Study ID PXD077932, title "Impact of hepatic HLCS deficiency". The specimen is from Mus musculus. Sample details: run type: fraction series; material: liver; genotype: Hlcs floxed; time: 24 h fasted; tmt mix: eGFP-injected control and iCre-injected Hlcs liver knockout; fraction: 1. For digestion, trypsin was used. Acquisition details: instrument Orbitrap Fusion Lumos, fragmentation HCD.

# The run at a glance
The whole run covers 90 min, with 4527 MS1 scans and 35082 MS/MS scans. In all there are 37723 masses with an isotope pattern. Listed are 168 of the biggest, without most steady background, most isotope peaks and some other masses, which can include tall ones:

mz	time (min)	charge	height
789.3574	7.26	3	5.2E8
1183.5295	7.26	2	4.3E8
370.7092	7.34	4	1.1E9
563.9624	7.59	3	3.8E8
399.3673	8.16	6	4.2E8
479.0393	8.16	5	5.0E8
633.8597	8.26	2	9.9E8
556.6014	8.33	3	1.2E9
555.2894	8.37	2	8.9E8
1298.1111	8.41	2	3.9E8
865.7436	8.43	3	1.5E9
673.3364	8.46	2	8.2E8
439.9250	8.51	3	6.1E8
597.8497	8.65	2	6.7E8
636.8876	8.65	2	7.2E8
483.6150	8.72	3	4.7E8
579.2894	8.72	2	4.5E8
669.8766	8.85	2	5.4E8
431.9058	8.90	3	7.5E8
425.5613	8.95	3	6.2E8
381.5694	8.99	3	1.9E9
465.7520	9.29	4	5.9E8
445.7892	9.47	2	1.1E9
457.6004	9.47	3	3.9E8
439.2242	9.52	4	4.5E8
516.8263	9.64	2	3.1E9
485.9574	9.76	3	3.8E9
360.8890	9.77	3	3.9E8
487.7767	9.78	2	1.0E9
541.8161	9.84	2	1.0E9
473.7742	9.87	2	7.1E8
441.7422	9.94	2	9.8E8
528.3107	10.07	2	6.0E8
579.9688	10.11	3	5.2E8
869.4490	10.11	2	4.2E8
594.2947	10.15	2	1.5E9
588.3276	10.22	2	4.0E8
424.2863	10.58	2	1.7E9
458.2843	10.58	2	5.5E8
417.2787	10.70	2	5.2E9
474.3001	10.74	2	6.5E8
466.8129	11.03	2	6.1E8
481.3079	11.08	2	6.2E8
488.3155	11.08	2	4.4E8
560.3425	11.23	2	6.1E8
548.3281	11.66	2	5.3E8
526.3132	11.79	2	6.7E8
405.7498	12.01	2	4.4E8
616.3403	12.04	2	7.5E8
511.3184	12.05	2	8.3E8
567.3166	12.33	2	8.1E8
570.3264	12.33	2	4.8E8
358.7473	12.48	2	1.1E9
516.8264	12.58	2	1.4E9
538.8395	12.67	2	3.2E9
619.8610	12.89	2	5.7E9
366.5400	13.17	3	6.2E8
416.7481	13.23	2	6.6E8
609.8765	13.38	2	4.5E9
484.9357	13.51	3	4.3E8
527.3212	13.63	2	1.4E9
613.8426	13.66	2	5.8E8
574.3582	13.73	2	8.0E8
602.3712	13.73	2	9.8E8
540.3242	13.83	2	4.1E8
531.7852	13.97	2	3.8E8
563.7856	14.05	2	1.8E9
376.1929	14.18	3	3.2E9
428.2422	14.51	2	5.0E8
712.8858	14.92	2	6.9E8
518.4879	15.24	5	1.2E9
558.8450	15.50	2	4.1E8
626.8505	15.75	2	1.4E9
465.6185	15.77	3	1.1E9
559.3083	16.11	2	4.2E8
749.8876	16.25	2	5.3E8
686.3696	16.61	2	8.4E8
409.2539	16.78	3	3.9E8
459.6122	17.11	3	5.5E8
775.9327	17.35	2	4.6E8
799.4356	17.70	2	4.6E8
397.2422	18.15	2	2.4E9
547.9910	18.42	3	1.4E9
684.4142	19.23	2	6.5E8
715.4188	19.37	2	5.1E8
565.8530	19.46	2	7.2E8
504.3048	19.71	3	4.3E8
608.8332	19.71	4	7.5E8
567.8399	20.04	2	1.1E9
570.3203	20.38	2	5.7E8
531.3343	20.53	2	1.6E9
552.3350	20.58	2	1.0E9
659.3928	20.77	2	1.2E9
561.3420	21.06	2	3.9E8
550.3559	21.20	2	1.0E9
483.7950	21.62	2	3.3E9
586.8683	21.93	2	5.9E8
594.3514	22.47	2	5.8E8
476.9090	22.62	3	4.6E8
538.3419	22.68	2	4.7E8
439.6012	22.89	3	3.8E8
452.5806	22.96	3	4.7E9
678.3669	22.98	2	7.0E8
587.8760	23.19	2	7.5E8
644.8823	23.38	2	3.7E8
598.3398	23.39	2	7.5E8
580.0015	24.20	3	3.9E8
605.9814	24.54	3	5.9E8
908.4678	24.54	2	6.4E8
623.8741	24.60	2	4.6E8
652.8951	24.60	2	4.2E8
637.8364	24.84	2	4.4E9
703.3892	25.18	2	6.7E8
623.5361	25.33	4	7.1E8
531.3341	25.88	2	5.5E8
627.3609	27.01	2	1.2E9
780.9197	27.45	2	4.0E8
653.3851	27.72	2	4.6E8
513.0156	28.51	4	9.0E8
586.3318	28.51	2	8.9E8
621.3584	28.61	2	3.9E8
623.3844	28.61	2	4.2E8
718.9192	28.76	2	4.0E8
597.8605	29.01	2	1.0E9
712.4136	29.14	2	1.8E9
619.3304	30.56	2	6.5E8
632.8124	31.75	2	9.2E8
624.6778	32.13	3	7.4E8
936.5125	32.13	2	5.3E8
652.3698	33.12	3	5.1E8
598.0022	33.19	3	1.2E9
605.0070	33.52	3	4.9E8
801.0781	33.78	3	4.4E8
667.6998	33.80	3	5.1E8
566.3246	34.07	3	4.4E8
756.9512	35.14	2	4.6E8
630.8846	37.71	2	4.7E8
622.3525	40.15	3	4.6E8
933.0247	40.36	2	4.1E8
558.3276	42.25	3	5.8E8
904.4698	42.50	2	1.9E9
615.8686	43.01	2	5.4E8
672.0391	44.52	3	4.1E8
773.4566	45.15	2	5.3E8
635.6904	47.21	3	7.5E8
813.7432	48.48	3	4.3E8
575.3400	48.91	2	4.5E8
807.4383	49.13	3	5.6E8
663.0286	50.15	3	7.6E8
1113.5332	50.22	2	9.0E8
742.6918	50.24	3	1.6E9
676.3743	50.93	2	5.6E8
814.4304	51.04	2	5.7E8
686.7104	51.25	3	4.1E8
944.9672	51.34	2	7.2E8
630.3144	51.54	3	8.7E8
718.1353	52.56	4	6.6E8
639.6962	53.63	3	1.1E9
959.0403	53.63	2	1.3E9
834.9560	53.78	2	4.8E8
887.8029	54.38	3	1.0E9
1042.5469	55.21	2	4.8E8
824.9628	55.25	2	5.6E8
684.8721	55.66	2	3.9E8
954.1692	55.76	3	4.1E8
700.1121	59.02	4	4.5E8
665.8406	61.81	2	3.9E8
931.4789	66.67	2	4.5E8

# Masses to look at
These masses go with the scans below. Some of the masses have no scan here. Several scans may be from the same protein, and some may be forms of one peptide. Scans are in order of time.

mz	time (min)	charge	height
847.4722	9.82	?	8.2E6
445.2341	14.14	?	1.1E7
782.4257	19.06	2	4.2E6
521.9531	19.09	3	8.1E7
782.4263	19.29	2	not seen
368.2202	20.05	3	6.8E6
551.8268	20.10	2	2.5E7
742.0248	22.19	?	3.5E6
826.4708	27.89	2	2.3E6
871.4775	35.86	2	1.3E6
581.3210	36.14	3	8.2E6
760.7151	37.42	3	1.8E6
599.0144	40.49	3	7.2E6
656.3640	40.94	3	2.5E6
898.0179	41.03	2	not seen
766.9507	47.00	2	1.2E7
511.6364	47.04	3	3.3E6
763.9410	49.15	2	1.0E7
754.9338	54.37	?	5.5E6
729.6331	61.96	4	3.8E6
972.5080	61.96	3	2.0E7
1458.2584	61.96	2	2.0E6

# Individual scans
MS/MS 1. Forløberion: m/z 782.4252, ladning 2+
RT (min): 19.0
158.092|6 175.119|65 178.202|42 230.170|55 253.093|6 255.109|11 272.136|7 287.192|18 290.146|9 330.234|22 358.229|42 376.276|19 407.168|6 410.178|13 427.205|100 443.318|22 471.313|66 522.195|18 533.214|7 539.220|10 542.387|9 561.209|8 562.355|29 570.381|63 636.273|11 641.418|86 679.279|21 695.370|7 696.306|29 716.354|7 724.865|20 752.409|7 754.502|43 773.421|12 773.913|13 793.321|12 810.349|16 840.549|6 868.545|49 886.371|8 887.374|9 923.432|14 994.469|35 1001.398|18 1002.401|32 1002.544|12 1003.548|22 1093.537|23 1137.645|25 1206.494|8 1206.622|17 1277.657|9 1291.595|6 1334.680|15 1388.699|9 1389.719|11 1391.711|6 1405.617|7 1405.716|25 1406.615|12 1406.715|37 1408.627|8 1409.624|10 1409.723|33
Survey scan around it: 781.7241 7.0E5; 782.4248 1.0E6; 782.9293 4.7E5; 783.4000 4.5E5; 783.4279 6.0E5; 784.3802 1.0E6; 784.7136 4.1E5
Fragment assignments:
175.12  y1 +R
290.15  y2 +D
427.21  y3 +H
696.31  y6 +PGD
810.35  y7 +N
923.43  y8 +I
994.47  y9 +A
1093.54  y10 +V
1206.62  y11 +L
1277.66  y12 +A
287.19  b1 +[TMT6plex]-G
358.23  b2 +A
471.31  b3 +L
570.38  b4 +V
641.42  b5 +A
754.50  b6 +I
868.55  b7 +N
1137.65  b10 +PGD
695.37  b12(2+) +HD
158.09  y1-NH3
272.14  y2-H2O
410.18  y3-NH3
679.28  y6-NH3
793.32  y7-NH3
330.23  a2
443.32  a3
542.39  a4
840.55  a7
773.42  p-H2O(2+)
773.91  p-NH3(2+)
253.09  internal DH
407.17  internal PGDH
522.20  internal PGDHD
230.17  whole tag
Possible sequences:
* [TMT6plex]-GALVAINPGDHDR - firm
From: Thiopurine S-methyltransferase (Tpmt, O55060)

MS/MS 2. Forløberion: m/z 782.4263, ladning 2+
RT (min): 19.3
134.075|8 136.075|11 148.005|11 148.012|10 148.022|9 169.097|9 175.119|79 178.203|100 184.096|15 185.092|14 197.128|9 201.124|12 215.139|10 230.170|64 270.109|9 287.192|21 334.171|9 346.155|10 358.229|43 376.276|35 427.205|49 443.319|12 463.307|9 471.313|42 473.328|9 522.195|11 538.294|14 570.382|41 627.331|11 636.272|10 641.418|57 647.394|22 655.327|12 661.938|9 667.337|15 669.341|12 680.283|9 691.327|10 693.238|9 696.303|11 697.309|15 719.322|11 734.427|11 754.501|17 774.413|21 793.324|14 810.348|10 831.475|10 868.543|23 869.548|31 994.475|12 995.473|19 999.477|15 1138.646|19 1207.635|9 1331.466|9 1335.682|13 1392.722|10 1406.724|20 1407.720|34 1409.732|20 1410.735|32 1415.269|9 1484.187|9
Same precursor as scan 1 and at about the same time. Shared peaks include that scan's b5, b6, b7, y1, y3, y6, y7 and y9.
Fragment assignments:
175.12  y1 +R
427.21  y3 +HD
696.30  y6 +PGD
810.35  y7 +N
994.48  y9 +AI
287.19  b1 +[TMT6plex]-G
358.23  b2 +A
471.31  b3 +L
570.38  b4 +V
641.42  b5 +A
754.50  b6 +I
868.54  b7 +N
793.32  y7-NH3
443.32  a3
270.11  internal PGD
522.20  internal PGDHD
230.17  whole tag
Possible sequences:
* [TMT6plex]-GALVAINPGDHDR - firm
From: Thiopurine S-methyltransferase (Tpmt, O55060)

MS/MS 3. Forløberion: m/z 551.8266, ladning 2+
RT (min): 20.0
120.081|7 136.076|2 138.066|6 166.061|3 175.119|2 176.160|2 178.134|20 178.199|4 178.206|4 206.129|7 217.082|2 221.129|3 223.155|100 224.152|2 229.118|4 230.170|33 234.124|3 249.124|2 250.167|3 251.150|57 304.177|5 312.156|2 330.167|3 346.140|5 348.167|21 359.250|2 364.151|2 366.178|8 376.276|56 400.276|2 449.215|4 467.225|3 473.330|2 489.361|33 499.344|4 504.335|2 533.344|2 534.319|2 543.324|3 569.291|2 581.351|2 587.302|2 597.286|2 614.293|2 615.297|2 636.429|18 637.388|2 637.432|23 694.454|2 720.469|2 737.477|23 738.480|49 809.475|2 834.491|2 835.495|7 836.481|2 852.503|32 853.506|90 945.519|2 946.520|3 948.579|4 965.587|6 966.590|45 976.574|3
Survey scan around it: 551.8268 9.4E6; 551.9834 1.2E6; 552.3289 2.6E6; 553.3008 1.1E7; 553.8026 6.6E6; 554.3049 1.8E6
Fragment assignments:
376.28  y1 +K[TMT6plex]
489.36  y2 +L
636.43  y3 +F
737.48  y4 +T
852.50  y5 +D
965.59  y6 +L
251.15  b2 +HL
366.18  b3 +D
467.23  b4 +T
614.29  b5 +F
359.25  y1-NH3
834.49  y5-H2O
348.17  b3-H2O
449.22  b4-H2O
223.16  a2
217.08  internal DT
221.13  internal TF-CO
229.12  internal LD
249.12  internal TF
312.16  internal LDT-H2O
330.17  internal LDT
346.14  internal DTF-H2O
364.15  internal DTF
120.08  F immonium
230.17  whole tag
Possible sequences:
* HLDTFLK[TMT6plex] - firm
From: Thiopurine S-methyltransferase (Tpmt, O55060)

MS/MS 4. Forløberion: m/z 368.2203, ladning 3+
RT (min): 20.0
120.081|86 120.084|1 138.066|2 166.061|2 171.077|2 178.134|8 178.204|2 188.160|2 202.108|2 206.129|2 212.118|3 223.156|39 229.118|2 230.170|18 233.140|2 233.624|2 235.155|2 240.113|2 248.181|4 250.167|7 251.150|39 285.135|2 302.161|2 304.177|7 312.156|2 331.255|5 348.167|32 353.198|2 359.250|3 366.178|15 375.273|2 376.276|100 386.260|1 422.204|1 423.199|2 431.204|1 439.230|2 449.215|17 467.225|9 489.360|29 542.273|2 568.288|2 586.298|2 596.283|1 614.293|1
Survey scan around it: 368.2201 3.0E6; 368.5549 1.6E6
The same neutral mass as scan 3, at another charge and at about the same time. Shared peaks include that scan's b2, b3, b4, b5, y1 and y2.
Fragment assignments:
376.28  y1 +K[TMT6plex]
489.36  y2 +L
251.15  b2 +HL
366.18  b3 +D
467.23  b4 +T
614.29  b5 +F
359.25  y1-NH3
233.14  b2-H2O
348.17  b3-H2O
449.22  b4-H2O
596.28  b5-H2O
223.16  a2
439.23  a4
586.30  a5
229.12  internal LD
120.08  F immonium
230.17  whole tag
Possible sequences:
* HLDTFLK[TMT6plex] - firm
From: Thiopurine S-methyltransferase (Tpmt, O55060)

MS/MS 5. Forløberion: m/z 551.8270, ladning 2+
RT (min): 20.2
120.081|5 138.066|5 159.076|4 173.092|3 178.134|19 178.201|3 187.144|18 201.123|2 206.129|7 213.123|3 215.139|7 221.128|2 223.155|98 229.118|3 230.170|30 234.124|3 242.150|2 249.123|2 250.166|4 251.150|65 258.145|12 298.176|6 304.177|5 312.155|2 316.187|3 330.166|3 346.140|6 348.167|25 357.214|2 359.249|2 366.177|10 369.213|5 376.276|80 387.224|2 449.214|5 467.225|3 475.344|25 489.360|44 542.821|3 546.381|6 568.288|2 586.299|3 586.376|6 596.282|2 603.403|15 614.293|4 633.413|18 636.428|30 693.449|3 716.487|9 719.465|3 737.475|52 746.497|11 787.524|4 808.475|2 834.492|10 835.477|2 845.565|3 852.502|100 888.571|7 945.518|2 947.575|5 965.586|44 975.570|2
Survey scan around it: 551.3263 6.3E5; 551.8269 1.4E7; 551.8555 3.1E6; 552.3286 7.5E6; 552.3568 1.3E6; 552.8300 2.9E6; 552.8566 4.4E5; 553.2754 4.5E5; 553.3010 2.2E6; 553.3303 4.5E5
Same neutral mass as scan 4, at another charge and at about the same time. Recurring here: scan 4's b2, b3, b4, b5, y1 and y2.
Fragment assignments:
376.28  y1 +K[TMT6plex]
489.36  y2 +L
636.43  y3 +F
737.48  y4 +T
852.50  y5 +D
965.59  y6 +L
251.15  b2 +HL
366.18  b3 +D
467.23  b4 +T
614.29  b5 +F
359.25  y1-NH3
719.47  y4-H2O
834.49  y5-H2O
835.48  y5-NH3
947.58  y6-H2O
348.17  b3-H2O
449.21  b4-H2O
596.28  b5-H2O
223.16  a2
586.30  a5
542.82  p-H2O(2+)
201.12  internal LD-CO
221.13  internal TF-CO
229.12  internal LD
249.12  internal TF
312.16  internal LDT-H2O
330.17  internal LDT
120.08  F immonium
230.17  whole tag
Possible sequences:
* HLDTFLK[TMT6plex] - firm
From: Thiopurine S-methyltransferase (Tpmt, O55060)

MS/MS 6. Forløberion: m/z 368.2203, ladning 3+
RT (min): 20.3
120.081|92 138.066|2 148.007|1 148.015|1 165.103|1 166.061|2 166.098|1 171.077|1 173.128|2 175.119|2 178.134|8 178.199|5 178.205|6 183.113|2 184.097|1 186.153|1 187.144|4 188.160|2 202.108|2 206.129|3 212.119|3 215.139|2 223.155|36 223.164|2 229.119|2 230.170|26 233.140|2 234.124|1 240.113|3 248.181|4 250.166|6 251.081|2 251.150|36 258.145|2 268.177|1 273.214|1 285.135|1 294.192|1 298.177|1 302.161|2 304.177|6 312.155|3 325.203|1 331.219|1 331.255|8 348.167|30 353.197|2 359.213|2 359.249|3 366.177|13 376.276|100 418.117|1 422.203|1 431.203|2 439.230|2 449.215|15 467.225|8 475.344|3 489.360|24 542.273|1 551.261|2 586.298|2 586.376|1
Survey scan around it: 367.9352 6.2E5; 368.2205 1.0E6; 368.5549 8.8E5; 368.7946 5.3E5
The same precursor as scan 4 and at about the same time. Recurring here: scan 4's b2, b3, b4, y1 and y2.
Fragment assignments:
376.28  y1 +K[TMT6plex]
489.36  y2 +L
251.15  b2 +HL
366.18  b3 +D
467.23  b4 +T
359.25  y1-NH3
233.14  b2-H2O
348.17  b3-H2O
449.22  b4-H2O
223.16  a2
439.23  a4
229.12  internal LD
120.08  F immonium
230.17  whole tag
Possible sequences:
* HLDTFLK[TMT6plex] - firm
From: Thiopurine S-methyltransferase (Tpmt, O55060)

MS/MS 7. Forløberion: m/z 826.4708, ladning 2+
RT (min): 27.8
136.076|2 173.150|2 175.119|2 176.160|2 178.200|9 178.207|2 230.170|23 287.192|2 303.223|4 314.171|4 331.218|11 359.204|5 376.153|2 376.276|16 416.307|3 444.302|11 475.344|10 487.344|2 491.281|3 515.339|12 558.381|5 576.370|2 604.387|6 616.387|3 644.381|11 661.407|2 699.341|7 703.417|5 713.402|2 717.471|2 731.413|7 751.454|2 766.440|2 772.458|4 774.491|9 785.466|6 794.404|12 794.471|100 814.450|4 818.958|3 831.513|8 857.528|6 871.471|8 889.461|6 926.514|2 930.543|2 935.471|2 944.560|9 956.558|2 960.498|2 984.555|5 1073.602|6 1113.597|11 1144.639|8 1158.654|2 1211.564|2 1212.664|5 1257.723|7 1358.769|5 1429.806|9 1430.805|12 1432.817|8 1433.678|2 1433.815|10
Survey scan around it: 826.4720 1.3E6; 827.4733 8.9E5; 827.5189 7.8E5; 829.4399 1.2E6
Fragment assignments:
376.28  y1 +K[TMT6plex]
475.34  y2 +V
604.39  y3 +E
717.47  y4 +I
774.49  y5 +G
331.22  b1 +[TMT6plex]-T
444.30  b2 +L
515.34  b3 +A
644.38  b4 +E
731.41  b5 +S
935.47  b7 +M[Oxidation]G
857.53  y6-CH4SO
944.56  y7-CH4SO
1073.60  y8-CH4SO
1144.64  y9-CH4SO
1257.72  y10-CH4SO
713.40  b5-H2O
814.45  b6-CH4SO
871.47  b7-CH4SO
984.56  b8-CH4SO
1113.60  b9-CH4SO
1212.66  b10-CH4SO
303.22  a1
416.31  a2
487.34  a3
616.39  a4
703.42  a5
794.47  p-CH4SO(2+)
314.17  internal LAE
230.17  whole tag
Possible sequences:
* [TMT6plex]-TLAESM[Oxidation]GIEVK[TMT6plex] - firm
From: Tyrosine aminotransferase (Tat, Q8QZR1)

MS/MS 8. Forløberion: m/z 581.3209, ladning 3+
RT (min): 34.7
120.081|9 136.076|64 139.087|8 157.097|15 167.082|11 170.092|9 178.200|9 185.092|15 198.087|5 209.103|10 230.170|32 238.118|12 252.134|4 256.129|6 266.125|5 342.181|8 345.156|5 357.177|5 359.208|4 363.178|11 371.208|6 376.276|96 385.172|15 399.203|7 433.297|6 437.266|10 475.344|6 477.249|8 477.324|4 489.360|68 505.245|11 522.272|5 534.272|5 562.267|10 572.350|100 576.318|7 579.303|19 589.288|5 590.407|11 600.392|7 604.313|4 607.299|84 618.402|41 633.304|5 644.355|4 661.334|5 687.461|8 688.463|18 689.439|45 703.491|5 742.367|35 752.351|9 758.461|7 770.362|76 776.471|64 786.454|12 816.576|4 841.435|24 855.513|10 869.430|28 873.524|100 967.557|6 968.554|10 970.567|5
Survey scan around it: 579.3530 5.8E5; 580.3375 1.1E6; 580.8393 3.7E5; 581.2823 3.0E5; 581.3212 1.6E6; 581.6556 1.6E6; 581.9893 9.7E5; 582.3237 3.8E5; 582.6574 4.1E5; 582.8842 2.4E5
Fragment assignments:
376.28  y1 +K[TMT6plex]
489.36  y2 +L
618.40  y3 +E
689.44  y4 +A
776.47  y5 +S
873.52  y6 +P
437.27  y6(2+)
209.10  b2 +HA
266.13  b3 +G
363.18  b4 +P
607.30  b6 +PF
770.36  b7 +Y
869.43  b8 +V
600.39  y3-H2O
758.46  y5-H2O
855.51  y6-H2O
589.29  b6-H2O
752.35  b7-H2O
579.30  a6
742.37  a7
841.44  a8
157.10  internal PS-CO
167.08  internal PS-H2O
185.09  internal PS
238.12  internal PSA-H2O
252.13  internal GPP
256.13  internal PSA
342.18  internal PPF
385.17  internal PSAE
399.20  internal GPPF
505.25  internal PPFY
604.31  internal PPFYV
120.08  F immonium
136.08  Y immonium
230.17  whole tag
Possible sequences:
* HAGPPFYVPSAELK[TMT6plex] - firm
From: Thiopurine S-methyltransferase (Tpmt, O55060)

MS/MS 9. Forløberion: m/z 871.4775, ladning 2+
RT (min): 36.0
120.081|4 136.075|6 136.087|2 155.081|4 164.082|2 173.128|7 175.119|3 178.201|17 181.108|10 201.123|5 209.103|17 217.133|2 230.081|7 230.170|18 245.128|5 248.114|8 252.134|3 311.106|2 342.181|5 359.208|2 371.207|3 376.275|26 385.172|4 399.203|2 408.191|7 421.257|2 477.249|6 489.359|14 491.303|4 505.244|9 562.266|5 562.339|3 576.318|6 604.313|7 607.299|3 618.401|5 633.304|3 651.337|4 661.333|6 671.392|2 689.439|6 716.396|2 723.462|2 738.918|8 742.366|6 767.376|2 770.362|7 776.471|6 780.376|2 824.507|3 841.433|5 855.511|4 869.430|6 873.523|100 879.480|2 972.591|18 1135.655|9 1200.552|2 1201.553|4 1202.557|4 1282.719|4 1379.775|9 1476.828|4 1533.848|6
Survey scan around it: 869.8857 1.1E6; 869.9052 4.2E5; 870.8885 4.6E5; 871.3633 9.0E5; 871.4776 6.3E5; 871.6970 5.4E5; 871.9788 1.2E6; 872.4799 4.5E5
The same neutral mass as scan 8, at another charge. The peaks in common include that scan's b7, b8, y1, y2, y3, y4, y5 and y6.
Fragment assignments:
376.28  y1 +K[TMT6plex]
489.36  y2 +L
618.40  y3 +E
689.44  y4 +A
776.47  y5 +S
873.52  y6 +P
972.59  y7 +V
1135.66  y8 +Y
1282.72  y9 +F
1379.78  y10 +P
1476.83  y11 +P
738.92  y11(2+)
1533.85  y12 +G
209.10  b2 +HA
607.30  b6
770.36  b7 +Y
869.43  b8 +V
855.51  y6-H2O
248.11  b3-H2O
181.11  a2
742.37  a7
841.43  a8
155.08  internal GP
217.13  internal PF-CO
245.13  internal PF
252.13  internal GPP
342.18  internal PPF
385.17  internal PSAE
399.20  internal GPPF
408.19  internal PFY
505.24  internal PPFY
604.31  internal PPFYV
120.08  F immonium
136.08  Y immonium
230.17  whole tag
Possible sequences:
* HAGPPFYVPSAELK[TMT6plex] - firm
From: Thiopurine S-methyltransferase (Tpmt, O55060)

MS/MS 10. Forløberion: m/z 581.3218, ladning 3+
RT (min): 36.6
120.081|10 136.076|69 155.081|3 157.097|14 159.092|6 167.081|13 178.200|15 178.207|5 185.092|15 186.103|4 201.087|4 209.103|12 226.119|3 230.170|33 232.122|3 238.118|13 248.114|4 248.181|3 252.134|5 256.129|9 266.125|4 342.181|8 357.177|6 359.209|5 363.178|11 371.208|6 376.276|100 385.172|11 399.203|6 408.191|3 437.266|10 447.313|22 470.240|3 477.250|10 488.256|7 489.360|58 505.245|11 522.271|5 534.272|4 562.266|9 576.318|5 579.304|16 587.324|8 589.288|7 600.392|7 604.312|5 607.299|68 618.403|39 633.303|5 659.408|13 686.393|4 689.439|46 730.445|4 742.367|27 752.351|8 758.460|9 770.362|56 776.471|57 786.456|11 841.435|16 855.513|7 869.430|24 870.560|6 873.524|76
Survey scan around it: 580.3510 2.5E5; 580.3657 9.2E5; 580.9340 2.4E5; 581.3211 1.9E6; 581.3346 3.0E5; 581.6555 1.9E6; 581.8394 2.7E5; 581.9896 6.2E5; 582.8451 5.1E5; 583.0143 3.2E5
Same precursor as scan 8, but 2 min later. The peaks in common include scan 8's b8, y1, y2, y3, y4, y5, y6 and y6(2+).
Fragment assignments:
376.28  y1 +K[TMT6plex]
489.36  y2 +L
618.40  y3 +E
689.44  y4 +A
776.47  y5 +S
873.52  y6 +P
437.27  y6(2+)
209.10  b2 +HA
266.13  b3 +G
363.18  b4 +P
607.30  b6 +PF
770.36  b7 +Y
869.43  b8 +V
600.39  y3-H2O
758.46  y5-H2O
855.51  y6-H2O
248.11  b3-H2O
589.29  b6-H2O
752.35  b7-H2O
579.30  a6
742.37  a7
841.44  a8
155.08  internal GP
157.10  internal PS-CO
167.08  internal PS-H2O
185.09  internal PS
201.09  internal AE
226.12  internal AGP
238.12  internal PSA-H2O
252.13  internal GPP
256.13  internal PSA
342.18  internal PPF
385.17  internal PSAE
399.20  internal GPPF
408.19  internal PFY
505.25  internal PPFY
604.31  internal PPFYV
120.08  F immonium
136.08  Y immonium
230.17  whole tag
Possible sequences:
* HAGPPFYVPSAELK[TMT6plex] - firm
From: Thiopurine S-methyltransferase (Tpmt, O55060)

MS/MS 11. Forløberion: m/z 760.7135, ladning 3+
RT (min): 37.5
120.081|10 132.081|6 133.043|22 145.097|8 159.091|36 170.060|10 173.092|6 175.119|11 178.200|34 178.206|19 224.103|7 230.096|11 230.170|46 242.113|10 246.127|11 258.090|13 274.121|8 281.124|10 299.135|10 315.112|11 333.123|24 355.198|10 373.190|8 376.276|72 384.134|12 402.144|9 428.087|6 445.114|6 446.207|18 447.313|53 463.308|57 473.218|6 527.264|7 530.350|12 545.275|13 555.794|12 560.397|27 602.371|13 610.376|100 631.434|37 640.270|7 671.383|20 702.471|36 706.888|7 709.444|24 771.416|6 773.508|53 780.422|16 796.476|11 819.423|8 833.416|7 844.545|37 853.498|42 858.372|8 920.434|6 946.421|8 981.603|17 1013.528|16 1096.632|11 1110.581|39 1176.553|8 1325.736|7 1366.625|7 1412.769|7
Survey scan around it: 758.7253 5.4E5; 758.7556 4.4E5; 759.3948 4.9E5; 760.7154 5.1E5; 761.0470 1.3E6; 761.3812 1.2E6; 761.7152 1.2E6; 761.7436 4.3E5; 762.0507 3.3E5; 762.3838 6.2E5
Fragment assignments:
376.28  y1 +K[TMT6plex]
463.31  y2 +S
610.38  y3 +F
709.44  y4 +V
796.48  y5 +S
853.50  y6 +G
1013.53  y7 +C[Carbamidomethyl]
1110.58  y8 +P
555.79  y8(2+)
173.09  b2 +TA
333.12  b3 +C[Carbamidomethyl]
446.21  b4 +L
545.28  b5 +V
315.11  b3-H2O
527.26  b5-H2O
145.10  a2
281.12  internal NPS-H2O
299.14  internal NPS
373.19  internal C[Carbamidomethyl]LV
402.14  internal PC[Carbamidomethyl]GS
120.08  F immonium
133.04  C(cam) immonium
230.17  whole tag
Possible sequences:
* TAC[Carbamidomethyl]LVVNNPSNPC[Carbamidomethyl]GSVFSK[TMT6plex] - firm
From: Tyrosine aminotransferase (Tat, Q8QZR1)

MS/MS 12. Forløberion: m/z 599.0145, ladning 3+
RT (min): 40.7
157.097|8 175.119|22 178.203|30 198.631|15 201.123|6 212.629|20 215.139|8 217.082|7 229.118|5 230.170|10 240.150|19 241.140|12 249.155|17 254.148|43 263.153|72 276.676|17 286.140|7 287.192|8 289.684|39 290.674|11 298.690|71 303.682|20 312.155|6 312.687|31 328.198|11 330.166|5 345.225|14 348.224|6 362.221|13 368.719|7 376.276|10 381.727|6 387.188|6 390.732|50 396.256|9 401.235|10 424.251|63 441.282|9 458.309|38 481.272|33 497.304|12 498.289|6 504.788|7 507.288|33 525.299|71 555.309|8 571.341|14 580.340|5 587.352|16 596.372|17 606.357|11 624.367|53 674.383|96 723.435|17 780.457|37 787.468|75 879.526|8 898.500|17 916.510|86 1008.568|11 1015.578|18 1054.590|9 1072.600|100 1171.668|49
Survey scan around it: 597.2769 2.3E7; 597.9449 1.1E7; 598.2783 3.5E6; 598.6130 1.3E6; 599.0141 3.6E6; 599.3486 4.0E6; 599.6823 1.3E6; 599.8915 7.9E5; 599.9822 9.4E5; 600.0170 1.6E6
Fragment assignments:
175.12  y1 +R
345.23  y3 +GI
458.31  y4 +I
587.35  y5 +E
674.38  y6 +S
787.47  y7 +I
916.51  y8 +E
1015.58  y9 +V
1072.60  y10 +G
1171.67  y11 +V
287.19  b1 +[TMT6plex]-G
424.25  b2 +H
212.63  b2(2+)
525.30  b3 +T
263.15  b3(2+)
624.37  b4 +V
312.69  b4(2+)
723.44  b5 +V
362.22  b5(2+)
780.46  b6 +G
390.73  b6(2+)
879.53  b7 +V
1008.57  b8 +E
504.79  b8(2+)
328.20  y3-NH3
441.28  y4-NH3
898.50  y8-H2O
1054.59  y10-H2O
507.29  b3-H2O
254.15  b3-H2O(2+)
606.36  b4-H2O
303.68  b4-H2O(2+)
381.73  b6-H2O(2+)
396.26  a2
497.30  a3
596.37  a4
157.10  internal VG
201.12  internal TV
217.08  internal SE
229.12  internal VE
286.14  internal GVE
312.16  internal EIS-H2O
330.17  internal EIS
387.19  internal SEIG
230.17  whole tag
Possible sequences:
* [TMT6plex]-GHTVVGVEISEIGIR - firm
From: Thiopurine S-methyltransferase (Tpmt, O55060)

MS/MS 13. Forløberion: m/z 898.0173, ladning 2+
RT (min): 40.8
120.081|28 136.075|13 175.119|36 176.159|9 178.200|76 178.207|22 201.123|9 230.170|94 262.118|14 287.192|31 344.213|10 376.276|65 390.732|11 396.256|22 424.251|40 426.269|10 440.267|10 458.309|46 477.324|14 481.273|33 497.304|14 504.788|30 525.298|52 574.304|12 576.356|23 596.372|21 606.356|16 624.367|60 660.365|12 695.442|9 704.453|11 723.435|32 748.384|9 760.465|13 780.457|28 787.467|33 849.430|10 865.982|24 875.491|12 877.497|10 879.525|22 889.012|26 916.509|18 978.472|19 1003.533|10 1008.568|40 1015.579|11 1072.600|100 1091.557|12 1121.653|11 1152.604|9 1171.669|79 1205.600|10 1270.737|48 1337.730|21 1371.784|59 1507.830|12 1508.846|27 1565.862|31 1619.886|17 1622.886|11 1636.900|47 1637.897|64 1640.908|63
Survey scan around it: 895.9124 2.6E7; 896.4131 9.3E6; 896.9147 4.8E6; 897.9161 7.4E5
The same neutral mass as scan 12, at another charge and at about the same time. Shared peaks include scan 12's b8(2+), y1, y4, y7, y8, y9, y10 and y11.
Fragment assignments:
175.12  y1 +R
458.31  y4 +IGI
787.47  y7 +ISE
916.51  y8 +E
1015.58  y9 +V
1072.60  y10 +G
1171.67  y11 +V
1270.74  y12 +V
1371.78  y13 +T
1508.85  y14 +H
287.19  b1 +[TMT6plex]-G
424.25  b2 +H
525.30  b3 +T
624.37  b4 +V
723.44  b5 +V
780.46  b6 +G
879.53  b7 +V
440.27  b7(2+)
1008.57  b8 +E
504.79  b8(2+)
1121.65  b9 +I
1337.73  b11 +SE
1507.83  b13 +IG
606.36  b4-H2O
660.37  b11-H2O(2+)
396.26  a2
497.30  a3
596.37  a4
695.44  a5
889.01  p-H2O(2+)
201.12  internal TV
230.17  whole tag
Possible sequences:
* [TMT6plex]-GHTVVGVEISEIGIR - firm
From: Thiopurine S-methyltransferase (Tpmt, O55060)

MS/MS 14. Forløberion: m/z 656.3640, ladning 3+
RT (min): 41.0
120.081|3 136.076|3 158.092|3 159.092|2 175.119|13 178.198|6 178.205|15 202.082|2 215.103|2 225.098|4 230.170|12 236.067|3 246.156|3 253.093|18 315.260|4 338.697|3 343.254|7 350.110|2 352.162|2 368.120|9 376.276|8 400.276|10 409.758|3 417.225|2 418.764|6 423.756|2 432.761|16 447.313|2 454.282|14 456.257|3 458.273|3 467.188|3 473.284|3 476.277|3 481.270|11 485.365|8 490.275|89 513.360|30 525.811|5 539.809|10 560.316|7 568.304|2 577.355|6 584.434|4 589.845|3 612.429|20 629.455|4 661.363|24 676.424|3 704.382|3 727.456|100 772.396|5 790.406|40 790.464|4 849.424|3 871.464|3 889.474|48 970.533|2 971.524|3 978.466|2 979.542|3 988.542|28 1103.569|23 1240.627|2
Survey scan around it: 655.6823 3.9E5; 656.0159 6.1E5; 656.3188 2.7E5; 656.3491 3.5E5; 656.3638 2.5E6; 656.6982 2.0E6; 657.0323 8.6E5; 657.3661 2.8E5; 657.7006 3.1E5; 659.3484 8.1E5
Fragment assignments:
175.12  y1 +R
246.16  y2 +A
473.28  y4 +NL
560.32  y5 +S
661.36  y6 +T
790.41  y7 +E
889.47  y8 +V
988.54  y9 +V
1103.57  y10 +D
1240.63  y11 +H
343.25  b1 +[TMT6plex]-L
400.28  b2 +G
513.36  b3 +L
612.43  b4 +V
727.46  b5 +D
432.76  b6(2+) +H
979.54  b7 +D
490.28  b7(2+)
539.81  b8(2+) +V
704.38  b11(2+) +VET
158.09  y1-NH3
456.26  y4-NH3
772.40  y7-H2O
871.46  y8-H2O
970.53  y9-H2O
971.52  y9-NH3
423.76  b6-H2O(2+)
481.27  b7-H2O(2+)
315.26  a1
485.37  a3
584.43  a4
202.08  internal SN
215.10  internal VD
225.10  internal DH-CO
253.09  internal DH
352.16  internal VDH
368.12  internal DHD
467.19  internal VDHD
230.17  whole tag
Possible sequences:
* [TMT6plex]-LGLVDHDVVETSNLAR - firm
From: Adenylyltransferase and sulfurtransferase MOCS3 (Mocs3, A2BDX3)

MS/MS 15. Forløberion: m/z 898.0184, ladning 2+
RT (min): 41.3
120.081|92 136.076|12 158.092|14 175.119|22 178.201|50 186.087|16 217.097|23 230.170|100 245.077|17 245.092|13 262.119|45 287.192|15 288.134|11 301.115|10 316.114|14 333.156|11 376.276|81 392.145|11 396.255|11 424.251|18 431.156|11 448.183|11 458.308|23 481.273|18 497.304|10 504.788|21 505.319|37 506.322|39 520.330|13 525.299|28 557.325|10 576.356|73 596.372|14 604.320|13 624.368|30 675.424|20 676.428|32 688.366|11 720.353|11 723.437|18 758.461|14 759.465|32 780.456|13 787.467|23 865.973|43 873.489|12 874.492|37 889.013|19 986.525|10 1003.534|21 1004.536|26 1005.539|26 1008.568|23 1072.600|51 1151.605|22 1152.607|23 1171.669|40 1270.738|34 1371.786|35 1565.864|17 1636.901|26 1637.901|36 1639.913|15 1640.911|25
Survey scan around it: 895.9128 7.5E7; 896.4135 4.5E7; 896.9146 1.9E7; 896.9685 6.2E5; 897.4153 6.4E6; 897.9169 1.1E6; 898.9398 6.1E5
Same neutral mass as scan 12, in a different charge state. Shared peaks include that scan's b6, b8, b8(2+), y1, y4, y7, y10 and y11.
Fragment assignments:
175.12  y1 +R
458.31  y4 +IGI
787.47  y7 +ISE
1072.60  y10 +GVE
1171.67  y11 +V
1270.74  y12 +V
1371.79  y13 +T
287.19  b1 +[TMT6plex]-G
424.25  b2 +H
525.30  b3 +T
624.37  b4 +V
723.44  b5 +V
780.46  b6 +G
1008.57  b8 +VE
504.79  b8(2+)
158.09  y1-NH3
396.26  a2
497.30  a3
596.37  a4
889.01  p-H2O(2+)
230.17  whole tag
Possible sequences:
* [TMT6plex]-GHTVVGVEISEIGIR - firm
From: Thiopurine S-methyltransferase (Tpmt, O55060)

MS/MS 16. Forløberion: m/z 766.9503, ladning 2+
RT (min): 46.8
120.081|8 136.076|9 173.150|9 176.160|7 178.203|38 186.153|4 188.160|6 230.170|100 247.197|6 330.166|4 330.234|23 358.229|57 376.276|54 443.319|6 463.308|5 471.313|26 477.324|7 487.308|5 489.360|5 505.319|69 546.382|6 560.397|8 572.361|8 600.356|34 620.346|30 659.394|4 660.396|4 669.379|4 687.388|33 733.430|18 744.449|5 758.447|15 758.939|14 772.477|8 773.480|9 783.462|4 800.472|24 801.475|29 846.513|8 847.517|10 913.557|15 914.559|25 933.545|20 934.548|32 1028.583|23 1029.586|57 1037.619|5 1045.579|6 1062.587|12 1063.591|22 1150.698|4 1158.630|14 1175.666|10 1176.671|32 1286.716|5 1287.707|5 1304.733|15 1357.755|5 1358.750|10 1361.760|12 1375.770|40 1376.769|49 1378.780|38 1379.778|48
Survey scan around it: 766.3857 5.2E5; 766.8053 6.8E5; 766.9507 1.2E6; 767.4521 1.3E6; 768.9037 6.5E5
Fragment assignments:
376.28  y1 +K[TMT6plex]
505.32  y2 +E
620.35  y3 +D
733.43  y4 +I
846.51  y5 +L
933.55  y6 +S
1062.59  y7 +E
1175.67  y8 +L
358.23  b1 +[TMT6plex]-Q
471.31  b2 +L
600.36  b3 +E
687.39  b4 +S
800.47  b5 +L
913.56  b6 +I
1028.58  b7 +D
487.31  y2-H2O
669.38  b4-H2O
330.23  a1
443.32  a2
572.36  a3
659.39  a4
772.48  a5
330.17  internal LES
230.17  whole tag
Possible sequences:
* [TMT6plex]-QLESLIDEK[TMT6plex] - firm
From: Tyrosine aminotransferase (Tat, Q8QZR1)

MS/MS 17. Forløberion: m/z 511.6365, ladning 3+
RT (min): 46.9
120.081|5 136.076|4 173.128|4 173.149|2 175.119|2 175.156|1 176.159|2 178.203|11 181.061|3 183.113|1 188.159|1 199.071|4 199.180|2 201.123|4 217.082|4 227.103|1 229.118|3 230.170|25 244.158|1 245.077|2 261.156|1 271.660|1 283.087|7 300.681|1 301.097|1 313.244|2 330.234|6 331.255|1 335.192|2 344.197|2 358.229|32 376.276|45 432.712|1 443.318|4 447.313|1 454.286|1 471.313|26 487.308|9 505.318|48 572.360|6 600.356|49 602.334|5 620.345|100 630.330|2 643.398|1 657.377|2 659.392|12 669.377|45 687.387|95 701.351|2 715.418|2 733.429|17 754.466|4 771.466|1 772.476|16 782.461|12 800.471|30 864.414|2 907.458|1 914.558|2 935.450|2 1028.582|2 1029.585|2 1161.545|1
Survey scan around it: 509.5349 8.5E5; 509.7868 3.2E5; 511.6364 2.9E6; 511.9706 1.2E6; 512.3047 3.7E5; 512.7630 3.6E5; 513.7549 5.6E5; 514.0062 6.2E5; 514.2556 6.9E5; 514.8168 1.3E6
The same neutral mass as scan 16, in a different charge state and at about the same time. Shared peaks include scan 16's b3, b4, b5, b7, y1, y2, y3 and y4.
Fragment assignments:
376.28  y1 +K[TMT6plex]
505.32  y2 +E
620.35  y3 +D
733.43  y4 +I
358.23  b1 +[TMT6plex]-Q
471.31  b2 +L
600.36  b3 +E
687.39  b4 +S
800.47  b5 +L
1028.58  b7 +ID
487.31  y2-H2O
244.16  y2-H2O(2+)
602.33  y3-H2O
715.42  y4-H2O
454.29  b2-NH3
669.38  b4-H2O
782.46  b5-H2O
330.23  a1
443.32  a2
572.36  a3
659.39  a4
772.48  a5
173.13  internal SL-CO
183.11  internal SL-H2O
199.07  internal ES-H2O
201.12  internal SL
217.08  internal ES
229.12  internal ID
245.08  internal DE
230.17  whole tag
Possible sequences:
* [TMT6plex]-QLESLIDEK[TMT6plex] - firm
From: Tyrosine aminotransferase (Tat, Q8QZR1)

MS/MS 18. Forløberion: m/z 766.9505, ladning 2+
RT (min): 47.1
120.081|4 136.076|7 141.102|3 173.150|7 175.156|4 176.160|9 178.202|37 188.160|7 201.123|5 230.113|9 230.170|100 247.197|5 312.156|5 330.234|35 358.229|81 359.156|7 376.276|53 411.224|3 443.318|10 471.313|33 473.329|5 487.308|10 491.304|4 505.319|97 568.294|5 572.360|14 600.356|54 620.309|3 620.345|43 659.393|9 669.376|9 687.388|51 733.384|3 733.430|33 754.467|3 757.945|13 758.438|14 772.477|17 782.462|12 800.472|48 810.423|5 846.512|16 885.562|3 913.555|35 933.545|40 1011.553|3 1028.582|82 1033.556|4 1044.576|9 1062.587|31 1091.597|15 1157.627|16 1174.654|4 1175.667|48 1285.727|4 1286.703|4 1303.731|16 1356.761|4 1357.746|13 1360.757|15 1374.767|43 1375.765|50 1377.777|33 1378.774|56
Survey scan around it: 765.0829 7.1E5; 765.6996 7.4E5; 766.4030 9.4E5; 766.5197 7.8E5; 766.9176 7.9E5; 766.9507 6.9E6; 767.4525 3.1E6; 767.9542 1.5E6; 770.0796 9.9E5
The same precursor as scan 16 and at about the same time. Recurring here: scan 16's y1, y2, y3, y4, y5, y6, y7 and y8.
Fragment assignments:
376.28  y1 +K[TMT6plex]
505.32  y2 +E
620.35  y3 +D
733.43  y4 +I
846.51  y5 +L
933.55  y6 +S
1062.59  y7 +E
1175.67  y8 +L
358.23  b1 +[TMT6plex]-Q
471.31  b2 +L
600.36  b3 +E
687.39  b4 +S
800.47  b5 +L
913.56  b6 +I
1028.58  b7 +D
1157.63  b8 +E
487.31  y2-H2O
1044.58  y7-H2O
669.38  b4-H2O
782.46  b5-H2O
1011.55  b7-NH3
330.23  a1
443.32  a2
572.36  a3
659.39  a4
772.48  a5
885.56  a6
757.95  p-H2O(2+)
758.44  p-NH3(2+)
201.12  internal SL
230.17  whole tag
Possible sequences:
* [TMT6plex]-QLESLIDEK[TMT6plex] - firm
From: Tyrosine aminotransferase (Tat, Q8QZR1)

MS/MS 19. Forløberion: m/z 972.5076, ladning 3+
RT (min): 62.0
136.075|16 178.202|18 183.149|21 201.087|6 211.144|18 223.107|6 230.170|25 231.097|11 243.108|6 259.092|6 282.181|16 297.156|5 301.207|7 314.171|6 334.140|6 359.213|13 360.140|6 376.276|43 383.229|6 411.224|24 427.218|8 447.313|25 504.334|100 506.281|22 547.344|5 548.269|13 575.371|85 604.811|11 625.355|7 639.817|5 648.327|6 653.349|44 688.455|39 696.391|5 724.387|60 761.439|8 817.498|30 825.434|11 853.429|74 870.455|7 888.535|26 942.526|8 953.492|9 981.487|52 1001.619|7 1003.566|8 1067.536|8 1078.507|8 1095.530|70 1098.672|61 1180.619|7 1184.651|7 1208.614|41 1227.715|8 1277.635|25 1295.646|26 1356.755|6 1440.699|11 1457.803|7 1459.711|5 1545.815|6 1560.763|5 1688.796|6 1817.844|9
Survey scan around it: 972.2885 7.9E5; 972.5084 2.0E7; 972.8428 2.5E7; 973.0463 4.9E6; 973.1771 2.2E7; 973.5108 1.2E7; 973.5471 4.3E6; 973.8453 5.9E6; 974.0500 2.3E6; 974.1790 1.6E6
Fragment assignments:
376.28  y1 +K[TMT6plex]
447.31  y2 +A
504.33  y3 +G
575.37  y4 +A
688.46  y5 +I
817.50  y6 +E
888.54  y7 +A
1001.62  y8 +L
1098.67  y9 +P
1227.72  y10 +E
1356.76  y11 +E
1457.80  y12 +T
359.21  b1 +[TMT6plex]-E
506.28  b2 +F
653.35  b3 +F
724.39  b4 +A
853.43  b5 +E
981.49  b6 +Q
1095.53  b7 +N
1208.61  b8 +L
1295.65  b9 +S
1688.80  b12 +YTE
1817.84  b13 +E
1078.51  b7-NH3
1277.64  b9-H2O
1440.70  b10-H2O
625.36  a3
696.39  a4
825.43  a5
953.49  a6
1067.54  a7
1180.62  a8
183.15  internal PL-CO
201.09  internal AE
211.14  internal PL
231.10  internal TE
243.11  internal QN
259.09  internal EE
282.18  internal PLA
314.17  internal LAE
360.14  internal TEE
411.22  internal EPLA
136.08  Y immonium
230.17  whole tag
Possible sequences:
* [TMT6plex]-EFFAEQNLSYTEEPLAEIAGAK[TMT6plex] - firm
From: Thiopurine S-methyltransferase (Tpmt, O55060)

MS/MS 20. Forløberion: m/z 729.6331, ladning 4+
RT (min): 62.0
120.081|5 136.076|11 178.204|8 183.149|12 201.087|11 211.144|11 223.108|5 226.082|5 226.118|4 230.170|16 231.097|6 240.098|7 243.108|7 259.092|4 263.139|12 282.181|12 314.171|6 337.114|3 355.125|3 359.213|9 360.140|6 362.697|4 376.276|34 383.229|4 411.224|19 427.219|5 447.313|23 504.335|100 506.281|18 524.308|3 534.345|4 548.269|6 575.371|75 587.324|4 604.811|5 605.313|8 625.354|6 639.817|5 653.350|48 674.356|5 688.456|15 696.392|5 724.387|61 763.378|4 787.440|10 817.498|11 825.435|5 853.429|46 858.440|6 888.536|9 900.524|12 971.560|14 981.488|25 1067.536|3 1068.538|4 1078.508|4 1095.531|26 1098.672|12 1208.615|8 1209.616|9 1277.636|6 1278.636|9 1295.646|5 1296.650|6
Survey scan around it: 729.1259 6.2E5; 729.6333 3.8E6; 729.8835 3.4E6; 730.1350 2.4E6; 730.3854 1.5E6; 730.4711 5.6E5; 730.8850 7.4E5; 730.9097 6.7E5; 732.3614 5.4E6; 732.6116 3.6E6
Same neutral mass as scan 19, in a different charge state and at about the same time. Shared peaks include scan 19's y1, y2, y3, y4, y5, y6, y7 and y9.
Fragment assignments:
376.28  y1 +K[TMT6plex]
447.31  y2 +A
504.34  y3 +G
575.37  y4 +A
688.46  y5 +I
817.50  y6 +E
888.54  y7 +A
1098.67  y9 +PL
359.21  b1 +[TMT6plex]-E
506.28  b2 +F
653.35  b3 +F
724.39  b4 +A
853.43  b5 +E
981.49  b6 +Q
1095.53  b7 +N
1208.62  b8 +L
1295.65  b9 +S
1078.51  b7-NH3
1277.64  b9-H2O
625.35  a3
696.39  a4
825.44  a5
1067.54  a7
183.15  internal PL-CO
201.09  internal AE
211.14  internal PL
231.10  internal TE
243.11  internal QN
259.09  internal EE
282.18  internal PLA
314.17  internal LAE
360.14  internal TEE
411.22  internal EPLA
524.31  internal PLAEI
120.08  F immonium
136.08  Y immonium
230.17  whole tag
1068.54  a7 13C
1209.62  b8 13C
1278.64  b9-H2O 13C
1296.65  b9 13C
Possible sequences:
* [TMT6plex]-EFFAEQNLSYTEEPLAEIAGAK[TMT6plex] - firm
From: Thiopurine S-methyltransferase (Tpmt, O55060)

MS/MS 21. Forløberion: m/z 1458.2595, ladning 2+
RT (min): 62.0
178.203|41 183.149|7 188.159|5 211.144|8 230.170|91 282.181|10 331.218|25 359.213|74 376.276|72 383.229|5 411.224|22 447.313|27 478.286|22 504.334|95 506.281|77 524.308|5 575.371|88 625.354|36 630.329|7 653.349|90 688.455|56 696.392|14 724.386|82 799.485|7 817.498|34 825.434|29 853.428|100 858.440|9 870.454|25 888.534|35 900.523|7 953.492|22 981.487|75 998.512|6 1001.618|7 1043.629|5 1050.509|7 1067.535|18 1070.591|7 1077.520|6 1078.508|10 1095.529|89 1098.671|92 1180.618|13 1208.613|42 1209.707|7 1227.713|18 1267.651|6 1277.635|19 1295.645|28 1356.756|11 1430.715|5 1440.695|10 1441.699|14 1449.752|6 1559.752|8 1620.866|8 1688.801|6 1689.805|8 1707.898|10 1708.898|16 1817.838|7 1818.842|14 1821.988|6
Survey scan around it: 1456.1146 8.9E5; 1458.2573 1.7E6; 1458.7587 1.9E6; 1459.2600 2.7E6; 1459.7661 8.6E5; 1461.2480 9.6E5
The same neutral mass as scan 20, at another charge and at about the same time. The peaks in common include that scan's y1, y2, y3, y4, y5, y6, y7 and y9.
Fragment assignments:
376.28  y1 +K[TMT6plex]
447.31  y2 +A
504.33  y3 +G
575.37  y4 +A
688.46  y5 +I
817.50  y6 +E
888.53  y7 +A
1001.62  y8 +L
1098.67  y9 +P
1227.71  y10 +E
1356.76  y11 +E
1620.87  y13 +YT
1707.90  y14 +S
359.21  b1 +[TMT6plex]-E
506.28  b2 +F
653.35  b3 +F
724.39  b4 +A
853.43  b5 +E
981.49  b6 +Q
1095.53  b7 +N
1208.61  b8 +L
1295.65  b9 +S
1559.75  b11 +YT
1688.80  b12 +E
1817.84  b13 +E
799.49  y6-H2O
1209.71  y10-H2O
1077.52  b7-H2O
1078.51  b7-NH3
1277.64  b9-H2O
1440.70  b10-H2O
331.22  a1
478.29  a2
625.35  a3
696.39  a4
825.43  a5
953.49  a6
1067.54  a7
1180.62  a8
1267.65  a9
1449.75  p-NH3(2+)
183.15  internal PL-CO
211.14  internal PL
282.18  internal PLA
411.22  internal EPLA
524.31  internal PLAEI
230.17  whole tag
1441.70  b10-H2O 13C
1689.81  b12 13C
1708.90  y14 13C
1818.84  b13 13C
Possible sequences:
* [TMT6plex]-EFFAEQNLSYTEEPLAEIAGAK[TMT6plex] - firm
From: Thiopurine S-methyltransferase (Tpmt, O55060)

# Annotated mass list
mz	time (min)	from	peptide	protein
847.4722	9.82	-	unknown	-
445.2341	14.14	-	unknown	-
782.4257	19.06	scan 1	[TMT6plex]-GALVAINPGDHDR	Tpmt
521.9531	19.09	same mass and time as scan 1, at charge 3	[TMT6plex]-GALVAINPGDHDR	Tpmt
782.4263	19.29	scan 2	[TMT6plex]-GALVAINPGDHDR	Tpmt
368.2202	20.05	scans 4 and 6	HLDTFLK[TMT6plex]	Tpmt
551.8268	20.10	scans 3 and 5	HLDTFLK[TMT6plex]	Tpmt
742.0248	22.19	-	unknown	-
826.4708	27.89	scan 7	[TMT6plex]-TLAESM[Oxidation]GIEVK[TMT6plex]	Tat
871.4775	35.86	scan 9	HAGPPFYVPSAELK[TMT6plex]	Tpmt
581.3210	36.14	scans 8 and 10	HAGPPFYVPSAELK[TMT6plex]	Tpmt
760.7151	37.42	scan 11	TAC[Carbamidomethyl]LVVNNPSNPC[Carbamidomethyl]GSVFSK[TMT6plex]	Tat
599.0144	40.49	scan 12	[TMT6plex]-GHTVVGVEISEIGIR	Tpmt
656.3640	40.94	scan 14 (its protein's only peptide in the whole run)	[TMT6plex]-LGLVDHDVVETSNLAR	Mocs3 (rests on one peptide)
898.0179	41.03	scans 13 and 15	[TMT6plex]-GHTVVGVEISEIGIR	Tpmt
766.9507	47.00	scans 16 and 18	[TMT6plex]-QLESLIDEK[TMT6plex]	Tat
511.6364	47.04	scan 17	[TMT6plex]-QLESLIDEK[TMT6plex]	Tat
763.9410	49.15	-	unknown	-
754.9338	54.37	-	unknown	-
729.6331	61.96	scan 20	[TMT6plex]-EFFAEQNLSYTEEPLAEIAGAK[TMT6plex]	Tpmt
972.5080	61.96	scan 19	[TMT6plex]-EFFAEQNLSYTEEPLAEIAGAK[TMT6plex]	Tpmt
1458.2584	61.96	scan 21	[TMT6plex]-EFFAEQNLSYTEEPLAEIAGAK[TMT6plex]	Tpmt

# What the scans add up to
- Scans 1, 2, 3, 4, 5, 6, 8, 9, 10, 12, 13, 15, 19, 20 and 21: 5 peptides of Thiopurine S-methyltransferase (Tpmt, O55060). These scans cover residues 47-53, 78-114, 148-160 and 187-200 of its 240 residues.
- Scans 7, 11, 16, 17 and 18: 3 peptides of Tyrosine aminotransferase (Tat, Q8QZR1). These scans cover residues 174-184 and 200-227 of its 454 residues.